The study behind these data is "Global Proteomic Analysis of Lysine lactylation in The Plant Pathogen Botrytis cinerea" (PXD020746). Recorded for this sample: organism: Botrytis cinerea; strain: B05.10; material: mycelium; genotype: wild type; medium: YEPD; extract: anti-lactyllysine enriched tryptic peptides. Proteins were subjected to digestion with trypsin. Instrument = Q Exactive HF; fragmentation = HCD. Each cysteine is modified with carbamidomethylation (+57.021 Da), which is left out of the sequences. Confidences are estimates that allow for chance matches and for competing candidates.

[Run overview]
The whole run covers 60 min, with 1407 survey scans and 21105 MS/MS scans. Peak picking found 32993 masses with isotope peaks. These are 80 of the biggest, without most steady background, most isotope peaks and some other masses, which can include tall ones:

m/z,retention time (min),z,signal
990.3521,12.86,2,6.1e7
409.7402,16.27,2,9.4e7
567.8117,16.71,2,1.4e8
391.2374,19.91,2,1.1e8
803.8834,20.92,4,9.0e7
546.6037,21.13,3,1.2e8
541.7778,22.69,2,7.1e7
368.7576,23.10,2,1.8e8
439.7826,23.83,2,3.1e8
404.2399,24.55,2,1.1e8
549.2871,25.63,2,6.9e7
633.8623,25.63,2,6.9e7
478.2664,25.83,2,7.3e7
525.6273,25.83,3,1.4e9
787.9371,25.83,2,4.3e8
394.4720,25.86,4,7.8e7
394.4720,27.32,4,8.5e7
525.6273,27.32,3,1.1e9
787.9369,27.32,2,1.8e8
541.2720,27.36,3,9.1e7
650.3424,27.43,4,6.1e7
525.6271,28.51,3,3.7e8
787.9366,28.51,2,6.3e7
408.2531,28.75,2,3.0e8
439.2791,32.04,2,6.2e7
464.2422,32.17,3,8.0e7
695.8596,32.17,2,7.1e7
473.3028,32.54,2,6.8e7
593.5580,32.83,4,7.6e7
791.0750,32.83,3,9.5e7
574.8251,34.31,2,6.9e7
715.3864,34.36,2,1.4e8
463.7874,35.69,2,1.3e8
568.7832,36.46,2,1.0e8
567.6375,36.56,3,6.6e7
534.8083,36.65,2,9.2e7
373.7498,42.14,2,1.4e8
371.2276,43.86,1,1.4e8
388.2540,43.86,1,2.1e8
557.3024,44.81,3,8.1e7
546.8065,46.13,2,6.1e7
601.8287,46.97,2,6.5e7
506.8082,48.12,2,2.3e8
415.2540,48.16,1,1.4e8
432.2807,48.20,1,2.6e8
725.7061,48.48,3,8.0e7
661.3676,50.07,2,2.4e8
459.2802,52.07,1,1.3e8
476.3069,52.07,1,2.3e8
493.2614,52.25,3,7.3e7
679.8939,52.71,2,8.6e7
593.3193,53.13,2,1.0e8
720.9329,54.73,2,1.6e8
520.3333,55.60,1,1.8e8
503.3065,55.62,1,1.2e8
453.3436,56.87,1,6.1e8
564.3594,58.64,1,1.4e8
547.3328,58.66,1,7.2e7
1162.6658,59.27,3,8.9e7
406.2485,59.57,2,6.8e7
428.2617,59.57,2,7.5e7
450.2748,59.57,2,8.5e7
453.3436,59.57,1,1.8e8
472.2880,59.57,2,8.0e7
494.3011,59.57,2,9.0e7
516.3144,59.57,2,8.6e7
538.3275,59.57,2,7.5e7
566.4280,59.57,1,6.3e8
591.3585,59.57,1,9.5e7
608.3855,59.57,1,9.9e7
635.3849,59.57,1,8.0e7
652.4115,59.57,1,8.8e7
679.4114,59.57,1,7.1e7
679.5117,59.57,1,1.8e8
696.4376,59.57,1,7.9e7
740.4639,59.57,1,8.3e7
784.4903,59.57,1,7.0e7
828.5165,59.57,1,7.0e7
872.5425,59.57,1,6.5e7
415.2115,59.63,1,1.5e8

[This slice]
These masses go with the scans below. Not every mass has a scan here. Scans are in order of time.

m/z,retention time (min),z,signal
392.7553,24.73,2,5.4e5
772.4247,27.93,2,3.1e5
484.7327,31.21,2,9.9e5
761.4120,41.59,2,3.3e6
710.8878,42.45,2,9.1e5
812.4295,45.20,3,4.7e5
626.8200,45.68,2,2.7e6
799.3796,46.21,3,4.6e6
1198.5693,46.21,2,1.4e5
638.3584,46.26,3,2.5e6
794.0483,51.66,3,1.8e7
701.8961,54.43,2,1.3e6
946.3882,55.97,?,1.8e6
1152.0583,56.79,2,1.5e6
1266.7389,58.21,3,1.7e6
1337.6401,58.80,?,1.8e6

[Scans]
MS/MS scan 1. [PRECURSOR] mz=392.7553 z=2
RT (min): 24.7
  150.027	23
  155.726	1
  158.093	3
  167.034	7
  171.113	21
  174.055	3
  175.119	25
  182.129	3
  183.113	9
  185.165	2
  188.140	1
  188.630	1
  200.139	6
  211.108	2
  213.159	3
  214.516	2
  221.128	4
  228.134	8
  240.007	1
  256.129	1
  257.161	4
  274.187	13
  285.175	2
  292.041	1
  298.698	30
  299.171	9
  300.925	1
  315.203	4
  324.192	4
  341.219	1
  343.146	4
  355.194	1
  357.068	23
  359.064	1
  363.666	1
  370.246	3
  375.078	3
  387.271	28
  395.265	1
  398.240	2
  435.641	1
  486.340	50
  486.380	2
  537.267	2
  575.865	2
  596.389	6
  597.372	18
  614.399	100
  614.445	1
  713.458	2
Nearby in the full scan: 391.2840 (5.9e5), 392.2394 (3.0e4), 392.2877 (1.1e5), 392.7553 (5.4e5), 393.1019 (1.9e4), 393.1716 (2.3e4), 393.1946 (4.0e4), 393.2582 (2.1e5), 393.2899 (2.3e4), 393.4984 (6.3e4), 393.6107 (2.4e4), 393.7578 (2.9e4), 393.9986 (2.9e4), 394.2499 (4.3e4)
Explained peaks: y1 (175.119), y2 (274.187), y3 (387.271), y4 (486.340), y5 (614.399), b2 (171.113), b3 (299.171), b4 (398.240), y1-NH3 (158.093), y2-NH3 (257.161), y3-NH3 (370.246), y5-NH3 (597.372), int(VL-CO) (185.165), int(VQ-CO) (200.139), int(VL) (213.159), int(VQ) (228.134), int(QVL) (341.219)
Suggested sequence: AVQVLVR
Estimated probability: 0.95
Also possible: AVQVVLR - 0.05
The fragments do not clearly separate these candidates.

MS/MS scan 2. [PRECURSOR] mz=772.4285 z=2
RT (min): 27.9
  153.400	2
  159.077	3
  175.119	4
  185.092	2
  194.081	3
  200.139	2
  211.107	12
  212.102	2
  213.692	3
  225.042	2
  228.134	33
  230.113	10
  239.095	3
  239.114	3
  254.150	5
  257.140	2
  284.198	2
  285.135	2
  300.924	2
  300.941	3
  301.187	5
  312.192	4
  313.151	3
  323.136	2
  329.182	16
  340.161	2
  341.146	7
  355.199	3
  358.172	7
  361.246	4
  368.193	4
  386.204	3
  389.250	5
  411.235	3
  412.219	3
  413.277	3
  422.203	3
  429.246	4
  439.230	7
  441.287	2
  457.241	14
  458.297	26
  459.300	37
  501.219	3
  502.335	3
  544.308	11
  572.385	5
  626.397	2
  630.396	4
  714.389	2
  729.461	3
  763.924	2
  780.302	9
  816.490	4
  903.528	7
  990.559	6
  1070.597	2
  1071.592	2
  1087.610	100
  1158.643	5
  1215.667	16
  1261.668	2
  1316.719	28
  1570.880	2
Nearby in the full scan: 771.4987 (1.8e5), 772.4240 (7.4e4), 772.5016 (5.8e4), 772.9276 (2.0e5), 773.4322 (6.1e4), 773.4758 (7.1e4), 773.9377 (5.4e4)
Explained peaks: y1 (175.119), y2 (389.250), y3 (502.335), y4 (630.396), y5 (729.461), y6 (816.490), y7 (903.528), y8 (990.559), y9 (1087.610), y9++ (544.308), y10 (1158.643), y11 (1215.667), y12 (1316.719), b2 (228.134), b3 (329.182), b4 (386.204), b5 (457.241), b2-NH3 (211.107), b4-H2O (368.193), b5-H2O (439.230), a2 (200.139), a3 (301.187), a5 (429.246), int(TG) (159.077), int(PS) (185.092), int(QT-H2O) (212.102), int(QT) (230.113), int(GAPS) (313.151), int(QTGA) (358.172)
Suggested sequence: VQTGAPSSSVQIK(+86.04)R
Estimated probability: 0.90

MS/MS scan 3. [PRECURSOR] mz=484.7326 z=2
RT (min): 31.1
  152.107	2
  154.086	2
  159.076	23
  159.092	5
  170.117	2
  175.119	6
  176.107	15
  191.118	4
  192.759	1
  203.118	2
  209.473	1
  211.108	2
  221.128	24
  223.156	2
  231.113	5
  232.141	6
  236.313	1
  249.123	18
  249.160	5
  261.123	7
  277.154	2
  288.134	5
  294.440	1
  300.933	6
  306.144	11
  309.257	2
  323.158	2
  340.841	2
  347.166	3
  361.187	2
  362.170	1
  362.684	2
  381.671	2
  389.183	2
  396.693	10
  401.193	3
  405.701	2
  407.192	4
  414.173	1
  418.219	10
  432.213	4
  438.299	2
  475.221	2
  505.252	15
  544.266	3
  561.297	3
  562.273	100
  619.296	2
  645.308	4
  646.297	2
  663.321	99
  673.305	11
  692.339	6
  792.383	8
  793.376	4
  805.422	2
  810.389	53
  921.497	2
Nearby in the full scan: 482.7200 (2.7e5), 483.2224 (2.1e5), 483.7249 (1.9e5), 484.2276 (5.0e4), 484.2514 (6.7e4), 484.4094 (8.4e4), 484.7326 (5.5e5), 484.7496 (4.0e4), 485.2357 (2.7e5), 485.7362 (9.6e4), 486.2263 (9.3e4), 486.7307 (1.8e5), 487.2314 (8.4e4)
Explained peaks: y1 (175.119), y2 (232.141), y3 (418.219), y4 (505.252), y5 (562.273), y6 (663.321), y7 (810.389), y7++ (405.701), b2 (159.076), b3 (306.144), b4 (407.192), y3-NH3 (401.193), y5-H2O (544.266), y6-H2O (645.308), y6-NH3 (646.297), y6-H2O++ (323.158), y7-H2O (792.383), y7-H2O++ (396.693), y8-H2O++ (432.213), b3-H2O (288.134), b4-H2O (389.183), int(FT-CO) (221.128), int(FT-H2O) (231.113), int(FT) (249.123), immonium W (159.092)
Suggested sequence: SAFTGSWGR
Estimated probability: 0.99

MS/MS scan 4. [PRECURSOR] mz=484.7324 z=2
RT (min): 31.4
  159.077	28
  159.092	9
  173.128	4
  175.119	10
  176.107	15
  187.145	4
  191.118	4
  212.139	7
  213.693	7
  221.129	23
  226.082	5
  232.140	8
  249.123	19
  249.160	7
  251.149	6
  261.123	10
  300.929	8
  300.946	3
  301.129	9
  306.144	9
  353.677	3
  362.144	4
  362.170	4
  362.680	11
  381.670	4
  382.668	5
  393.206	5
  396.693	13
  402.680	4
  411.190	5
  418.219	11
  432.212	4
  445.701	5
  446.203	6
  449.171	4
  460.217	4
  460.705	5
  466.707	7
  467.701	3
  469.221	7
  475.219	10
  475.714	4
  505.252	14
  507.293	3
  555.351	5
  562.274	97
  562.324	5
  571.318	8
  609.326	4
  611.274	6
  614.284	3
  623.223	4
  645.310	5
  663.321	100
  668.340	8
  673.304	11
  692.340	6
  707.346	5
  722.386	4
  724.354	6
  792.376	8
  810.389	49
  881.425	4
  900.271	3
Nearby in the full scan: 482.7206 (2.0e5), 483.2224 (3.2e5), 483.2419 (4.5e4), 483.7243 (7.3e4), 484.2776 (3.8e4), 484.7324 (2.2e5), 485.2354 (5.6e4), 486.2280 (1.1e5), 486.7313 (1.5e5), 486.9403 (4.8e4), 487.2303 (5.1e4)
Same precursor as scan 3 and at about the same time. Shared peaks include that scan's b3, y1, y2, y3, y4, y5, y6 and y7.
Explained peaks: y1 (175.119), y2 (232.140), y3 (418.219), y4 (505.252), y5 (562.274), y6 (663.321), y7 (810.389), y8 (881.425), b2 (159.077), b3 (306.144), y6-H2O (645.310), y7-H2O (792.376), y7-H2O++ (396.693), y8-H2O++ (432.212), b5-H2O (446.203), int(FT-CO) (221.129), int(FT) (249.123), immonium W (159.092)
Suggested sequence: SAFTGSWGR
Estimated probability: 0.99

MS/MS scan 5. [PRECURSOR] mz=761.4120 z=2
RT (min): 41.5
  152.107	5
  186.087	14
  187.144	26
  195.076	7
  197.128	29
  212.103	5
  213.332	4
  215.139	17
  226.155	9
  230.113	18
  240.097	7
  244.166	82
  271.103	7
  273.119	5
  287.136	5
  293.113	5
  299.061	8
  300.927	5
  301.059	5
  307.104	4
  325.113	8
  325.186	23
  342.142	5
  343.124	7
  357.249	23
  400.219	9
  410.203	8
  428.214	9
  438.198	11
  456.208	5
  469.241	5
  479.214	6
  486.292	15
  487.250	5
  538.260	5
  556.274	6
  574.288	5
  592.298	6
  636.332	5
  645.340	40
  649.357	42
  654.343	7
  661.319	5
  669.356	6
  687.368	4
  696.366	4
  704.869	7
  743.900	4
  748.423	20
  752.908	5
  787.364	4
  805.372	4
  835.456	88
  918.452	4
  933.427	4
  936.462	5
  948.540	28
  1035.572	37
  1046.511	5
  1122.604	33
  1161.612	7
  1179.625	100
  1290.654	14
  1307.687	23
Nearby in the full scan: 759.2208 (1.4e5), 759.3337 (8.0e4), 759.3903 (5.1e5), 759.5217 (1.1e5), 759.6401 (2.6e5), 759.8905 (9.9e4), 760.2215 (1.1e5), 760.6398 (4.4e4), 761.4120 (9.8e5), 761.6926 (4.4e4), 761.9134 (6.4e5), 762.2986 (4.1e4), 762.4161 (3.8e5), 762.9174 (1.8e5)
Explained peaks: y2 (244.166), y3 (357.249), y4 (486.292), y5 (649.357), y6 (748.423), y7 (835.456), y8 (948.540), y9 (1035.572), y10 (1122.604), y11 (1179.625), y12 (1307.687), y12++ (654.343), y13++ (704.869), b2 (215.139), b4 (400.219), b5 (487.250), b6 (574.288), b7 (687.368), y2-H2O (226.155), y11-H2O (1161.612), y12-NH3 (1290.654), y12-H2O++ (645.340), b2-H2O (197.128), b3-H2O (325.186), b5-H2O (469.241), b6-H2O (556.274), b7-H2O (669.356), a2 (187.144), int(QG) (186.087), int(TQ-H2O) (212.103), int(TQ) (230.113), int(QGS) (273.119), int(TQG) (287.136), int(YE) (293.113), int(SVYE) (479.214)
Suggested sequence: LTQGSSISVYELPK
Estimated probability: 0.99

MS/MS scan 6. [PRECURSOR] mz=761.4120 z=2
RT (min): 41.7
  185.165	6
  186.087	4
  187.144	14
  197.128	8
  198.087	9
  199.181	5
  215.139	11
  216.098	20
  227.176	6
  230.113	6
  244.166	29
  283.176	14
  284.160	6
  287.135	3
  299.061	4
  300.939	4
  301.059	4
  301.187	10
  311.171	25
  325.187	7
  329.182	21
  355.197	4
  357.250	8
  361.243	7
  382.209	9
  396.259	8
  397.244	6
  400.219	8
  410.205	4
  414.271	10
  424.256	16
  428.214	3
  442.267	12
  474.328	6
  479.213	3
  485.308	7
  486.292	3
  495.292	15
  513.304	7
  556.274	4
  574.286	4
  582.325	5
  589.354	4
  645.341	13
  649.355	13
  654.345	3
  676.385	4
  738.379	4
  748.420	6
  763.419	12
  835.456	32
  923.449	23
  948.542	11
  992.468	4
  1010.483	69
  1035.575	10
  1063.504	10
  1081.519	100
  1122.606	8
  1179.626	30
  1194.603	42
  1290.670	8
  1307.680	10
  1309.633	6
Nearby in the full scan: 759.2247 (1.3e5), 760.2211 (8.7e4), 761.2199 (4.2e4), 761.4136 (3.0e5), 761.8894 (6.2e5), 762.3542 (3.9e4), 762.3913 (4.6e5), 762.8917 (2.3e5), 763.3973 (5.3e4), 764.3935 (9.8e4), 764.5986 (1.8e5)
The same precursor as scan 5 and at about the same time. Shared peaks include scan 5's y6, y7, y8, y9, y10, y11, y12 and y12++.
Explained peaks: y2 (244.166), y3 (357.250), y4 (486.292), y5 (649.355), y6 (748.420), y7 (835.456), y8 (948.542), y9 (1035.575), y10 (1122.606), y11 (1179.626), y12 (1307.680), y12++ (654.345), b2 (215.139), b4 (400.219), b6 (574.286), y12-H2O++ (645.341), b2-H2O (197.128), b3-H2O (325.187), b4-H2O (382.209), b6-H2O (556.274), a2 (187.144), int(TQG) (287.135), int(SVYE) (479.213)
Suggested sequence: LTQGSSISVYELPK
Estimated probability: 0.99

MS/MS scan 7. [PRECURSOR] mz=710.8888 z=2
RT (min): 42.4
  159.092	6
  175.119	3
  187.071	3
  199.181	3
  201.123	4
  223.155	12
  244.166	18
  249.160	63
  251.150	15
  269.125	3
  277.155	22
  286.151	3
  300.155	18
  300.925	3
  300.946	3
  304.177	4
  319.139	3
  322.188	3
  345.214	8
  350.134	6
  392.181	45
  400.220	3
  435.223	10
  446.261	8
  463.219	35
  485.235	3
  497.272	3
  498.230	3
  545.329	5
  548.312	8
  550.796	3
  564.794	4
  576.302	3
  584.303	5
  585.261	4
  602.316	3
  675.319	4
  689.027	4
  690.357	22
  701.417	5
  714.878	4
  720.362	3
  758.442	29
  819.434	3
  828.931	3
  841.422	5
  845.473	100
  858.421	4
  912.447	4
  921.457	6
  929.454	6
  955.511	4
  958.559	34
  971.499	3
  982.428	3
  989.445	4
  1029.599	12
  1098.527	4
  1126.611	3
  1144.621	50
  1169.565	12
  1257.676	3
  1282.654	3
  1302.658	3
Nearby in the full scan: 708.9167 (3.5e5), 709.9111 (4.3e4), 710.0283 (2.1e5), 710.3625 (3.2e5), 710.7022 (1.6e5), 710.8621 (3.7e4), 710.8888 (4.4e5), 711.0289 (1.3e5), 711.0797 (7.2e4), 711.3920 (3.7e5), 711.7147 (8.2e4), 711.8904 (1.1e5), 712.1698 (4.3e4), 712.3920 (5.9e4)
Explained peaks: y2 (244.166), y3 (345.214), y4 (446.261), y5 (545.329), y7 (701.417), y8 (758.442), y9 (845.473), y10 (958.559), y11 (1029.599), y12 (1144.621), b2 (277.155), b3 (392.181), b4 (463.219), b5 (576.302), b7 (720.362), y12-H2O (1126.611), a2 (249.160), a4 (435.223), a5 (548.312), int(DA) (187.071), int(IS) (201.123), int(LDA) (300.155)
Suggested sequence: YLDAISGGVVTTPK
Estimated probability: 0.99

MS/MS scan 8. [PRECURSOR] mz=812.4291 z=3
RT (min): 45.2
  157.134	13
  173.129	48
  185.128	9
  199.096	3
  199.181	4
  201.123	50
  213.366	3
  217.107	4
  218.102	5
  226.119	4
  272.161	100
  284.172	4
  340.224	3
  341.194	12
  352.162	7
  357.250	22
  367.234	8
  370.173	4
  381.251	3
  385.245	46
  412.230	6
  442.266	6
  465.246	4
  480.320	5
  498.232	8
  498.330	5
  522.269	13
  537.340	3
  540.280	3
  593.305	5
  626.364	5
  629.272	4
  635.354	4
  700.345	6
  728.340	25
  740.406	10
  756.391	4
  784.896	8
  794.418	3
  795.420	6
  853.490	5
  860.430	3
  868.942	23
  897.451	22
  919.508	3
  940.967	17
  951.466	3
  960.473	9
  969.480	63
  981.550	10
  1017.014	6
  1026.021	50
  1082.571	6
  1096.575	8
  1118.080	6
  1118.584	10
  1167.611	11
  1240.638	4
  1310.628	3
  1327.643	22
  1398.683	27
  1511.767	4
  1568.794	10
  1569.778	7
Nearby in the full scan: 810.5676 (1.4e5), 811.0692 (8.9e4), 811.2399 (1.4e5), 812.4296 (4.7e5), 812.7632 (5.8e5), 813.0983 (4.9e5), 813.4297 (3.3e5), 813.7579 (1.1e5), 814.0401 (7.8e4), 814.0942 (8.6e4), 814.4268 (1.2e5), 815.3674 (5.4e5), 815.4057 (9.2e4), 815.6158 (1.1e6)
Explained peaks: y2 (284.172), y3 (341.194), y4 (412.230), y5 (626.364), y6 (740.406), y7 (853.490), y8 (981.550), y9 (1096.575), y10 (1167.611), y11 (1327.643), y12 (1398.683), y13 (1511.767), y13++ (756.391), y14 (1568.794), y14++ (784.896), y16++ (868.942), y17++ (897.451), y18++ (940.967), y19++ (969.480), y20++ (1026.021), y21++ (1082.571), y22++ (1118.080), b2 (201.123), b3 (272.161), b4 (385.245), b5 (498.330), y9-NH3++ (540.280), y11-NH3 (1310.628), y16-NH3++ (860.430), y19-H2O++ (960.473), y20-H2O++ (1017.014), b4-H2O (367.234), b5-H2O (480.320), b6-H2O (537.340), a2 (173.129), a4 (357.250), int(AI-CO) (157.134), int(AI) (185.128), int(GPA) (226.119), int(LNK(+86.04)) (442.266), y22++ 13C (1118.584)
Suggested sequence: TVAIIGSGPAGLACADQLNK(+86.04)AGHK
Estimated probability: 0.90

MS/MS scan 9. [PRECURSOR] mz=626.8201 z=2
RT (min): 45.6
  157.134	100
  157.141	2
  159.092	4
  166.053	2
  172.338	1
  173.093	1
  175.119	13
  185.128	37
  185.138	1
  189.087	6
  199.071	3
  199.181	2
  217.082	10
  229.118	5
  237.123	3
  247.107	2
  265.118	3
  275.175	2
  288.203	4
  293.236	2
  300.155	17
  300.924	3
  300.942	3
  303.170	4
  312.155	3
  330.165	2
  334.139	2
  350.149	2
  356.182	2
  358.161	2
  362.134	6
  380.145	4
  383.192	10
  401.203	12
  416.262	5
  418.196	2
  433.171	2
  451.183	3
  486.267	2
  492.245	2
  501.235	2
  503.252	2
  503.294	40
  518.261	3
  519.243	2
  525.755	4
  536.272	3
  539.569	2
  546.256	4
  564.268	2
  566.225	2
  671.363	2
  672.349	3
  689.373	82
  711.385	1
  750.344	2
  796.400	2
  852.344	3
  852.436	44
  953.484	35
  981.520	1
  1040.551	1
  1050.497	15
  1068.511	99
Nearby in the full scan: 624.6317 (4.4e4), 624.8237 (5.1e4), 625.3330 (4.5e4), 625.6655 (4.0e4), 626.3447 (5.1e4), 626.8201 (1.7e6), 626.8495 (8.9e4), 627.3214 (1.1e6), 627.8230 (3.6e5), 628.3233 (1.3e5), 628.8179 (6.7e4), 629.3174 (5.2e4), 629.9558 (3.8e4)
Explained peaks: y1 (175.119), y2 (288.203), y3 (416.262), y4 (503.294), y5 (689.373), y6 (852.436), y7 (953.484), y8 (1068.511), b2 (185.128), b3 (300.155), b4 (401.203), b5 (564.268), b6 (750.344), y4-NH3 (486.267), y5-H2O (671.363), y5-NH3 (672.349), y8-H2O (1050.497), y8-H2O++ (525.755), b4-H2O (383.192), b5-H2O (546.256), a2 (157.134), a5 (536.272), int(DT-CO) (189.087), int(DT-H2O) (199.071), int(DT) (217.082), int(ID) (229.118), int(TY-CO) (237.123), int(TY-H2O) (247.107), int(TY) (265.118), int(IDT-H2O) (312.155), int(IDT) (330.165), int(YW) (350.149), int(DTY-H2O) (362.134), int(DTY) (380.145), int(DTYW) (566.225), immonium W (159.092)
Suggested sequence: AIDTYWSQLR
Estimated probability: 0.50
Also possible: ALDTYWSQLR - 0.50
Mass alone cannot separate the I and L versions.

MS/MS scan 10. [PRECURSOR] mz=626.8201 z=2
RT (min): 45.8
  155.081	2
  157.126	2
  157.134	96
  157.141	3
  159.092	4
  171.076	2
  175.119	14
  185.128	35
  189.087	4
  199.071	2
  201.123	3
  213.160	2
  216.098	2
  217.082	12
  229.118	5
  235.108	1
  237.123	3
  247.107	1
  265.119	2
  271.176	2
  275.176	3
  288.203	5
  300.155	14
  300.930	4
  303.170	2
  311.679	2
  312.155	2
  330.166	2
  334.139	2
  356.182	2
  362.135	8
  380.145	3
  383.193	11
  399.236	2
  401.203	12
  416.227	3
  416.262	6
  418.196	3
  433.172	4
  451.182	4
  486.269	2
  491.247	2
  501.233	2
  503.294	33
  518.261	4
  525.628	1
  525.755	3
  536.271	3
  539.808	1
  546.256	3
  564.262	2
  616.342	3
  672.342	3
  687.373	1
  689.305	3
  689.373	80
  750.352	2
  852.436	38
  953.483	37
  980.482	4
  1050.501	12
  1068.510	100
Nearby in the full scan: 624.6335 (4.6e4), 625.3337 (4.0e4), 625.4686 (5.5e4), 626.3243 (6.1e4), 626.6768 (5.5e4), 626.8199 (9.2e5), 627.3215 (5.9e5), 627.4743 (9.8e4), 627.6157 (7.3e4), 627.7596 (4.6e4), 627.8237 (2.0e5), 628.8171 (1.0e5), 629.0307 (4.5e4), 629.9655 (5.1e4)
Explained peaks: y1 (175.119), y2 (288.203), y3 (416.262), y4 (503.294), y5 (689.373), y6 (852.436), y7 (953.483), y8 (1068.510), b2 (185.128), b3 (300.155), b4 (401.203), b5 (564.262), b6 (750.352), y2-NH3 (271.176), y3-NH3 (399.236), y4-NH3 (486.269), y5-NH3 (672.342), y8-H2O (1050.501), y8-H2O++ (525.755), b4-H2O (383.193), b5-H2O (546.256), a2 (157.134), a5 (536.271), int(DT-CO) (189.087), int(DT-H2O) (199.071), int(ID-CO) (201.123), int(SQ) (216.098), int(DT) (217.082), int(ID) (229.118), int(TY-CO) (237.123), int(TY-H2O) (247.107), int(TY) (265.119), int(IDT-H2O) (312.155), int(IDT) (330.166), int(DTY-H2O) (362.135), int(DTY) (380.145), immonium W (159.092)
Suggested sequence: AIDTYWSQLR
Estimated probability: 0.50
Also possible: ALDTYWSQLR - 0.50
Mass alone cannot separate the I and L versions.

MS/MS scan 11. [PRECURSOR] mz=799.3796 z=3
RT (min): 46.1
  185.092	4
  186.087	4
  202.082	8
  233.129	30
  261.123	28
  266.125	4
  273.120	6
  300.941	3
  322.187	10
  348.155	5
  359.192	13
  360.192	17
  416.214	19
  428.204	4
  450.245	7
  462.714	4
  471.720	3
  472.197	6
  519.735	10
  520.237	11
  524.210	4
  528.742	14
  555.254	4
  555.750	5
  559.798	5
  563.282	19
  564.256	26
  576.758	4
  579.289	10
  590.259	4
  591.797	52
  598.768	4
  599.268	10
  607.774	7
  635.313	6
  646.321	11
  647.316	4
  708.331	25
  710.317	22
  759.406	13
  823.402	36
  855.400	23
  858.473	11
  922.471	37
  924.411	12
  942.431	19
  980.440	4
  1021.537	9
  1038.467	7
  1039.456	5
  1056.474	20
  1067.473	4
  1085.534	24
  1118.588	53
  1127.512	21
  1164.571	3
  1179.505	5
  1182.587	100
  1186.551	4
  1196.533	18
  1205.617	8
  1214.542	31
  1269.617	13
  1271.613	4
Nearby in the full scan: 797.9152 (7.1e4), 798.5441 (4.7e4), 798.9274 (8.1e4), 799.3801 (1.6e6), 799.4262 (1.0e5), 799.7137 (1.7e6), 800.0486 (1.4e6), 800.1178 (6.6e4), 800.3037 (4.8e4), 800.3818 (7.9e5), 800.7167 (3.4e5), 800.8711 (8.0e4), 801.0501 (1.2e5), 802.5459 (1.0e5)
Explained peaks: y3 (359.192), y4 (416.214), y5 (563.282), y6 (710.317), y7 (823.402), y8 (922.471), y9 (1085.534), y10 (1182.587), y10++ (591.797), y11 (1269.617), y11++ (635.313), b3 (322.187), b4 (450.245), b5 (579.289), b6 (708.331), b7 (855.400), b7++ (428.204), b8 (942.431), b8++ (471.720), b9 (1056.474), b9++ (528.742), b10 (1127.512), b10++ (564.256), b11 (1214.542), b11++ (607.774), y6-CH4SO (646.321), y7-CH4SO (759.406), y8-CH4SO (858.473), y9-CH4SO (1021.537), y10-CH4SO (1118.588), y10-H2O (1164.571), y10-CH4SO++ (559.798), y11-CH4SO (1205.617), b8-H2O++ (462.714), b9-H2O (1038.467), b9-NH3 (1039.456), b9-H2O++ (519.735), b10-H2O++ (555.254), b10-NH3++ (555.750), b11-H2O (1196.533), b11-H2O++ (598.768), b11-NH3++ (599.268), a11 (1186.551), int(SP) (185.092), int(NA) (186.087), int(SN) (202.082), int(PY-CO) (233.129), int(PY) (261.123), int(HQ) (266.125), int(SNA) (273.120), int(SPY) (348.155), int(PYV) (360.192), int(HQEE) (524.210), b9-H2O++ 13C (520.237)
Suggested sequence: ALHQEEFSNASPYVIM(+15.99)FGPDK
Estimated probability: 0.99

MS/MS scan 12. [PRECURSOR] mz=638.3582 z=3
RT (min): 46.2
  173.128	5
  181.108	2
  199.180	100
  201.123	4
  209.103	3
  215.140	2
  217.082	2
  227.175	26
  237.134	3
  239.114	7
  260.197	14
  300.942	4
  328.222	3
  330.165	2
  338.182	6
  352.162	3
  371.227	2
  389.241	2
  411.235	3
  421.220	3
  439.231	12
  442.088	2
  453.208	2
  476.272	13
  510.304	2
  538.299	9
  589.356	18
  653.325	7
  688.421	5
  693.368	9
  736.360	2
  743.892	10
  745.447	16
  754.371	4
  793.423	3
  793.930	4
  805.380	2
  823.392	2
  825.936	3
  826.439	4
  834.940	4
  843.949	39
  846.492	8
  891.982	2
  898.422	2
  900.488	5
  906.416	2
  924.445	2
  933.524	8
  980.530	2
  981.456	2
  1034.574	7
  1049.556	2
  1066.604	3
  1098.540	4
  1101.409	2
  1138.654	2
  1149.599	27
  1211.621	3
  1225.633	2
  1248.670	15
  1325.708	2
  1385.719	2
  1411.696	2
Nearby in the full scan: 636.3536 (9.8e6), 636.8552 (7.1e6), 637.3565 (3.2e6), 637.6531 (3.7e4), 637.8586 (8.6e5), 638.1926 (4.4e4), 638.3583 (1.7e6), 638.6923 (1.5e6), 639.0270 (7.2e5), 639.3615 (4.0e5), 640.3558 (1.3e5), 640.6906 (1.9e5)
Explained peaks: y2 (260.197), y3 (389.241), y4 (476.272), y5 (589.356), y6 (688.421), y7 (745.447), y8 (846.492), y9 (933.524), y10 (1034.574), y11 (1149.599), y12 (1248.670), y13 (1385.719), y13++ (693.368), y14++ (743.892), y15++ (793.423), y16++ (843.949), y17++ (900.488), b2 (227.175), b3 (328.222), b9 (980.530), b12 (1225.633), y3-H2O (371.227), y16-H2O++ (834.940), y17-NH3++ (891.982), b10-H2O (1049.556), a2 (199.180), int(TV-CO) (173.128), int(TV) (201.123), int(IT) (215.140), int(DT) (217.082), int(HV) (237.134), int(TH) (239.114), int(LSE) (330.165), int(VTH) (338.182), int(HVD) (352.162), int(TVTH) (439.231), int(THVD) (453.208), y15++ 13C (793.930)
Suggested sequence: LITVTHVDTSTGVLSELK
Estimated probability: 0.98

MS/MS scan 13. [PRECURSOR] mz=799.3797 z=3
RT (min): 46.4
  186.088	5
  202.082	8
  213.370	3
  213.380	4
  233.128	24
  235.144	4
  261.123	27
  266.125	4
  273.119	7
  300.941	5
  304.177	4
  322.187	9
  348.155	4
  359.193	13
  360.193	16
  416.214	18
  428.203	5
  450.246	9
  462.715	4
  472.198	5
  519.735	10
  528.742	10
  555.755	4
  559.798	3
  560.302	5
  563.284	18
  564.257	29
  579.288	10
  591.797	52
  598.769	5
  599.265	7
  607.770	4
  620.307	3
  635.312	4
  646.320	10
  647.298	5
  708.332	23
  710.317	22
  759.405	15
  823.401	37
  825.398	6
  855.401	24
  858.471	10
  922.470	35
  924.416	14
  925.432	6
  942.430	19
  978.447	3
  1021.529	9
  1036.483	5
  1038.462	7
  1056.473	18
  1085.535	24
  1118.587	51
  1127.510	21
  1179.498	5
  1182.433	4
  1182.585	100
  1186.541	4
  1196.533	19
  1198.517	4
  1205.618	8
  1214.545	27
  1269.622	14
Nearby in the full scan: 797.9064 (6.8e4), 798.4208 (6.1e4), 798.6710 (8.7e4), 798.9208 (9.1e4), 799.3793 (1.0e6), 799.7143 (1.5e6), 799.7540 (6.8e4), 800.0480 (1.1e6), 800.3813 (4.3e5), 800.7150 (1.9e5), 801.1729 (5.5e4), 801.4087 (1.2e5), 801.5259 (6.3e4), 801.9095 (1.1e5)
Same precursor as scan 11 and at about the same time. Recurring here: scan 11's y6, y7, y8, y9, y10, y10++, y11 and y11++.
Explained peaks: y3 (359.193), y4 (416.214), y5 (563.284), y6 (710.317), y7 (823.401), y8 (922.470), y9 (1085.535), y10 (1182.585), y10++ (591.797), y11 (1269.622), y11++ (635.312), b3 (322.187), b4 (450.246), b5 (579.288), b6 (708.332), b7 (855.401), b7++ (428.203), b8 (942.430), b9 (1056.473), b9++ (528.742), b10 (1127.510), b10++ (564.257), b11 (1214.545), b11++ (607.770), y6-CH4SO (646.320), y7-CH4SO (759.405), y8-CH4SO (858.471), y9-CH4SO (1021.529), y10-CH4SO (1118.587), y10-CH4SO++ (559.798), y11-CH4SO (1205.618), b3-H2O (304.177), b8-H2O (924.416), b8-H2O++ (462.715), b9-H2O (1038.462), b9-H2O++ (519.735), b11-H2O (1196.533), b11-H2O++ (598.769), b11-NH3++ (599.265), b12-H2O++ (647.298), a11 (1186.541), int(NA) (186.088), int(SN) (202.082), int(PY-CO) (233.128), int(PY) (261.123), int(HQ) (266.125), int(SNA) (273.119), int(SPY) (348.155), int(PYV) (360.193), int(PYVIM(+15.99)) (620.307)
Suggested sequence: ALHQEEFSNASPYVIM(+15.99)FGPDK
Estimated probability: 0.99

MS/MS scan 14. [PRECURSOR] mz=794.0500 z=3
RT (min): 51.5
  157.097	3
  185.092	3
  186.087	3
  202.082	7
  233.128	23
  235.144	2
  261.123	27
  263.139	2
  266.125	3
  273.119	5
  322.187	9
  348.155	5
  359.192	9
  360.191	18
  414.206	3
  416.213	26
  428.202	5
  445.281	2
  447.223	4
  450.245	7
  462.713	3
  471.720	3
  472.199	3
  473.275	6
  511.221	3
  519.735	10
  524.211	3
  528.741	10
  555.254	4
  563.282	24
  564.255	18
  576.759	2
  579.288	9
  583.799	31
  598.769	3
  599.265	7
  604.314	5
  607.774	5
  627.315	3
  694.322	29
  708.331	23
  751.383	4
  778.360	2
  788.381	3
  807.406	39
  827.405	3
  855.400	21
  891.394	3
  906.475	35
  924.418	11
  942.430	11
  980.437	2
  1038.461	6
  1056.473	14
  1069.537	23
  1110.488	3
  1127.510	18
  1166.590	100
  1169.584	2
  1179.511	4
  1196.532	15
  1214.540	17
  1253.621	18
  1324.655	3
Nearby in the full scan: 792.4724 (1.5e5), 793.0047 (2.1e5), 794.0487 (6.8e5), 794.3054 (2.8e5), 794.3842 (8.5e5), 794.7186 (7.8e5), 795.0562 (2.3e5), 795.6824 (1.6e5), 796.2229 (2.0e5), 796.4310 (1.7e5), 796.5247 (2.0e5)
Compared with scan 11, the neutral mass is about 15.99 Da lighter. Shared peaks include scan 11's b9++, b10, b10++, b11, b11++, y3, y4 and y5. Shifted by that mass: scan 11's y6 to 694.322, y7 to 807.406, y8 to 906.475, y9 to 1069.537, y10 to 1166.590.
Explained peaks: y3 (359.192), y4 (416.213), y5 (563.282), y6 (694.322), y7 (807.406), y8 (906.475), y9 (1069.537), y10 (1166.590), y10++ (583.799), y11 (1253.621), y11++ (627.315), y12 (1324.655), b3 (322.187), b4 (450.245), b5 (579.288), b6 (708.331), b7 (855.400), b7++ (428.202), b8 (942.430), b8++ (471.720), b9 (1056.473), b9++ (528.741), b10 (1127.510), b10++ (564.255), b11 (1214.540), b11++ (607.774), b8-H2O (924.418), b8-H2O++ (462.713), b9-H2O (1038.461), b9-H2O++ (519.735), b10-NH3 (1110.488), b10-H2O++ (555.254), b11-H2O (1196.532), b11-H2O++ (598.769), b11-NH3++ (599.265), b14-H2O++ (778.360), a7 (827.405), int(SP-CO) (157.097), int(SP) (185.092), int(NA) (186.087), int(SN) (202.082), int(PY-CO) (233.128), int(YV-CO) (235.144), int(PY) (261.123), int(YV) (263.139), int(HQ) (266.125), int(SNA) (273.119), int(SPY) (348.155), int(PYV) (360.191), int(SPYV) (447.223), int(PYVI) (473.275), int(HQEE) (524.211), int(PYVIM) (604.314), int(PYVIMF) (751.383)
Suggested sequence: ALHQEEFSNASPYVIMFGPDK
Estimated probability: 0.99

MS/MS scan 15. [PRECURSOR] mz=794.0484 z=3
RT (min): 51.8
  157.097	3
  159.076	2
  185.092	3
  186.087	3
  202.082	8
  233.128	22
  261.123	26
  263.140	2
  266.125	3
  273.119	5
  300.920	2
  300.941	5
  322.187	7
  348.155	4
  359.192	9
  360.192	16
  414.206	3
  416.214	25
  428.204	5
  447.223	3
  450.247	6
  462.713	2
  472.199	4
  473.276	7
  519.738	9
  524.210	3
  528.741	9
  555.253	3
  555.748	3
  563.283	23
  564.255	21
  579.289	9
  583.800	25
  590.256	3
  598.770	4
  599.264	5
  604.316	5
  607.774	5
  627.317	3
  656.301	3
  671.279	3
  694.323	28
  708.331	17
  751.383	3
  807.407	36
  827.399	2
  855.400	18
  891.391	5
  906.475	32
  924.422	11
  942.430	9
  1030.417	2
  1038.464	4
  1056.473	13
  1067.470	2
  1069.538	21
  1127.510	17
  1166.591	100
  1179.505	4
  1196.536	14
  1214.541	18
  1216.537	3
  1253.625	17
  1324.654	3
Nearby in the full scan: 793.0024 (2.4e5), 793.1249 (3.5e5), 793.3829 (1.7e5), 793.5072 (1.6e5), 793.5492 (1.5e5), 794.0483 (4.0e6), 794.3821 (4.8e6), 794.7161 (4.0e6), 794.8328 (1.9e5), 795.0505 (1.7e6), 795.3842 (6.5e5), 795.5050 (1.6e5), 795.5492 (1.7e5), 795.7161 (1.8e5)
The same precursor as scan 14 and at about the same time. The peaks in common include that scan's y7, y8, y9, y10, y10++, y11, y11++ and y12.
Explained peaks: y3 (359.192), y4 (416.214), y5 (563.283), y6 (694.323), y7 (807.407), y8 (906.475), y9 (1069.538), y10 (1166.591), y10++ (583.800), y11 (1253.625), y11++ (627.317), y12 (1324.654), b3 (322.187), b4 (450.247), b5 (579.289), b6 (708.331), b7 (855.400), b7++ (428.204), b8 (942.430), b9 (1056.473), b9++ (528.741), b10 (1127.510), b10++ (564.255), b11 (1214.541), b11++ (607.774), b12++ (656.301), b8-H2O (924.422), b8-H2O++ (462.713), b9-H2O (1038.464), b9-H2O++ (519.738), b10-H2O++ (555.253), b10-NH3++ (555.748), b11-H2O (1196.536), b11-H2O++ (598.770), b11-NH3++ (599.264), a7 (827.399), int(SP-CO) (157.097), int(AS) (159.076), int(SP) (185.092), int(NA) (186.087), int(SN) (202.082), int(PY-CO) (233.128), int(PY) (261.123), int(YV) (263.140), int(HQ) (266.125), int(SNA) (273.119), int(SPY) (348.155), int(PYV) (360.192), int(SPYV) (447.223), int(PYVI) (473.276), int(HQEE) (524.210), int(PYVIM) (604.316), int(PYVIMF) (751.383)
Suggested sequence: ALHQEEFSNASPYVIMFGPDK
Estimated probability: 0.99

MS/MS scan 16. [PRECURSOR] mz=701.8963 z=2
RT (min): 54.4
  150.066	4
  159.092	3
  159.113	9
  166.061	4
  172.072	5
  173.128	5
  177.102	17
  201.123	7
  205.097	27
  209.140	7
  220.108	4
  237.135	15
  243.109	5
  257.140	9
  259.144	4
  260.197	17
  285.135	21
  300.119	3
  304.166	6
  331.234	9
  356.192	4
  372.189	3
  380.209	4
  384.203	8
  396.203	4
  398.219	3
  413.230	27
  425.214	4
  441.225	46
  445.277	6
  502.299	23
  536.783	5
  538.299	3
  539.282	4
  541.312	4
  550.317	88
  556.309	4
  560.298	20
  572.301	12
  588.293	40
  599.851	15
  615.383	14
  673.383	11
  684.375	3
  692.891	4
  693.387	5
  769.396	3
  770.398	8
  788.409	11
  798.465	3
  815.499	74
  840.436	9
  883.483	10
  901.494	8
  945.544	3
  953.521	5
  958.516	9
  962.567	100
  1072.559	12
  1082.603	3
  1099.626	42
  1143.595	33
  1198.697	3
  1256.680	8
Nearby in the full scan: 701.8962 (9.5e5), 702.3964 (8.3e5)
Explained peaks: y2 (260.197), y3 (331.234), y4 (445.277), y5 (502.299), y6 (615.383), y8 (815.499), y9 (962.567), y10 (1099.626), y10++ (550.317), y11 (1198.697), y11++ (599.851), y12++ (673.383), b2 (205.097), b3 (304.166), b4 (441.225), b5 (588.293), b7 (788.409), b8 (901.494), b9 (958.516), b10 (1072.559), b10++ (536.783), b11 (1143.595), b11++ (572.301), b12 (1256.680), y8-NH3 (798.465), y9-NH3 (945.544), y10-NH3 (1082.603), y10-H2O++ (541.312), b7-H2O (770.398), b8-H2O (883.483), a2 (177.102), a4 (413.230), a5 (560.298), prec-H2O++ (692.891), prec-NH3++ (693.387), int(GN) (172.072), int(LS-CO) (173.128), int(LS) (201.123), int(VH-CO) (209.140), int(VH) (237.135), int(GNA) (243.109), int(HF-CO) (257.140), int(HF) (285.135), int(IGNA) (356.192), int(SIGN) (372.189), int(FVH) (384.203), int(HFL) (398.219)
Suggested sequence: GFVHFLSIGNAIK
Estimated probability: 0.99

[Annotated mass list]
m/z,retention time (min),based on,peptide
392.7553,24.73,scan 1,AVQVLVR
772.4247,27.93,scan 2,VQTGAPSSSVQIK(+86.04)R
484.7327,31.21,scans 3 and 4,SAFTGSWGR
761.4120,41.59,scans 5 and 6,LTQGSSISVYELPK
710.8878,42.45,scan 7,YLDAISGGVVTTPK
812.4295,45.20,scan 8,TVAIIGSGPAGLACADQLNK(+86.04)AGHK
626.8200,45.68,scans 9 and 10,AIDTYWSQLR (I or L uncertain)
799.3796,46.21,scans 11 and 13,ALHQEEFSNASPYVIM(+15.99)FGPDK
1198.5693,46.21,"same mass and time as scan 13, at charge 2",ALHQEEFSNASPYVIM(+15.99)FGPDK
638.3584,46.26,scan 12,LITVTHVDTSTGVLSELK
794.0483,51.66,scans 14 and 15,ALHQEEFSNASPYVIMFGPDK
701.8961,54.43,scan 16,GFVHFLSIGNAIK
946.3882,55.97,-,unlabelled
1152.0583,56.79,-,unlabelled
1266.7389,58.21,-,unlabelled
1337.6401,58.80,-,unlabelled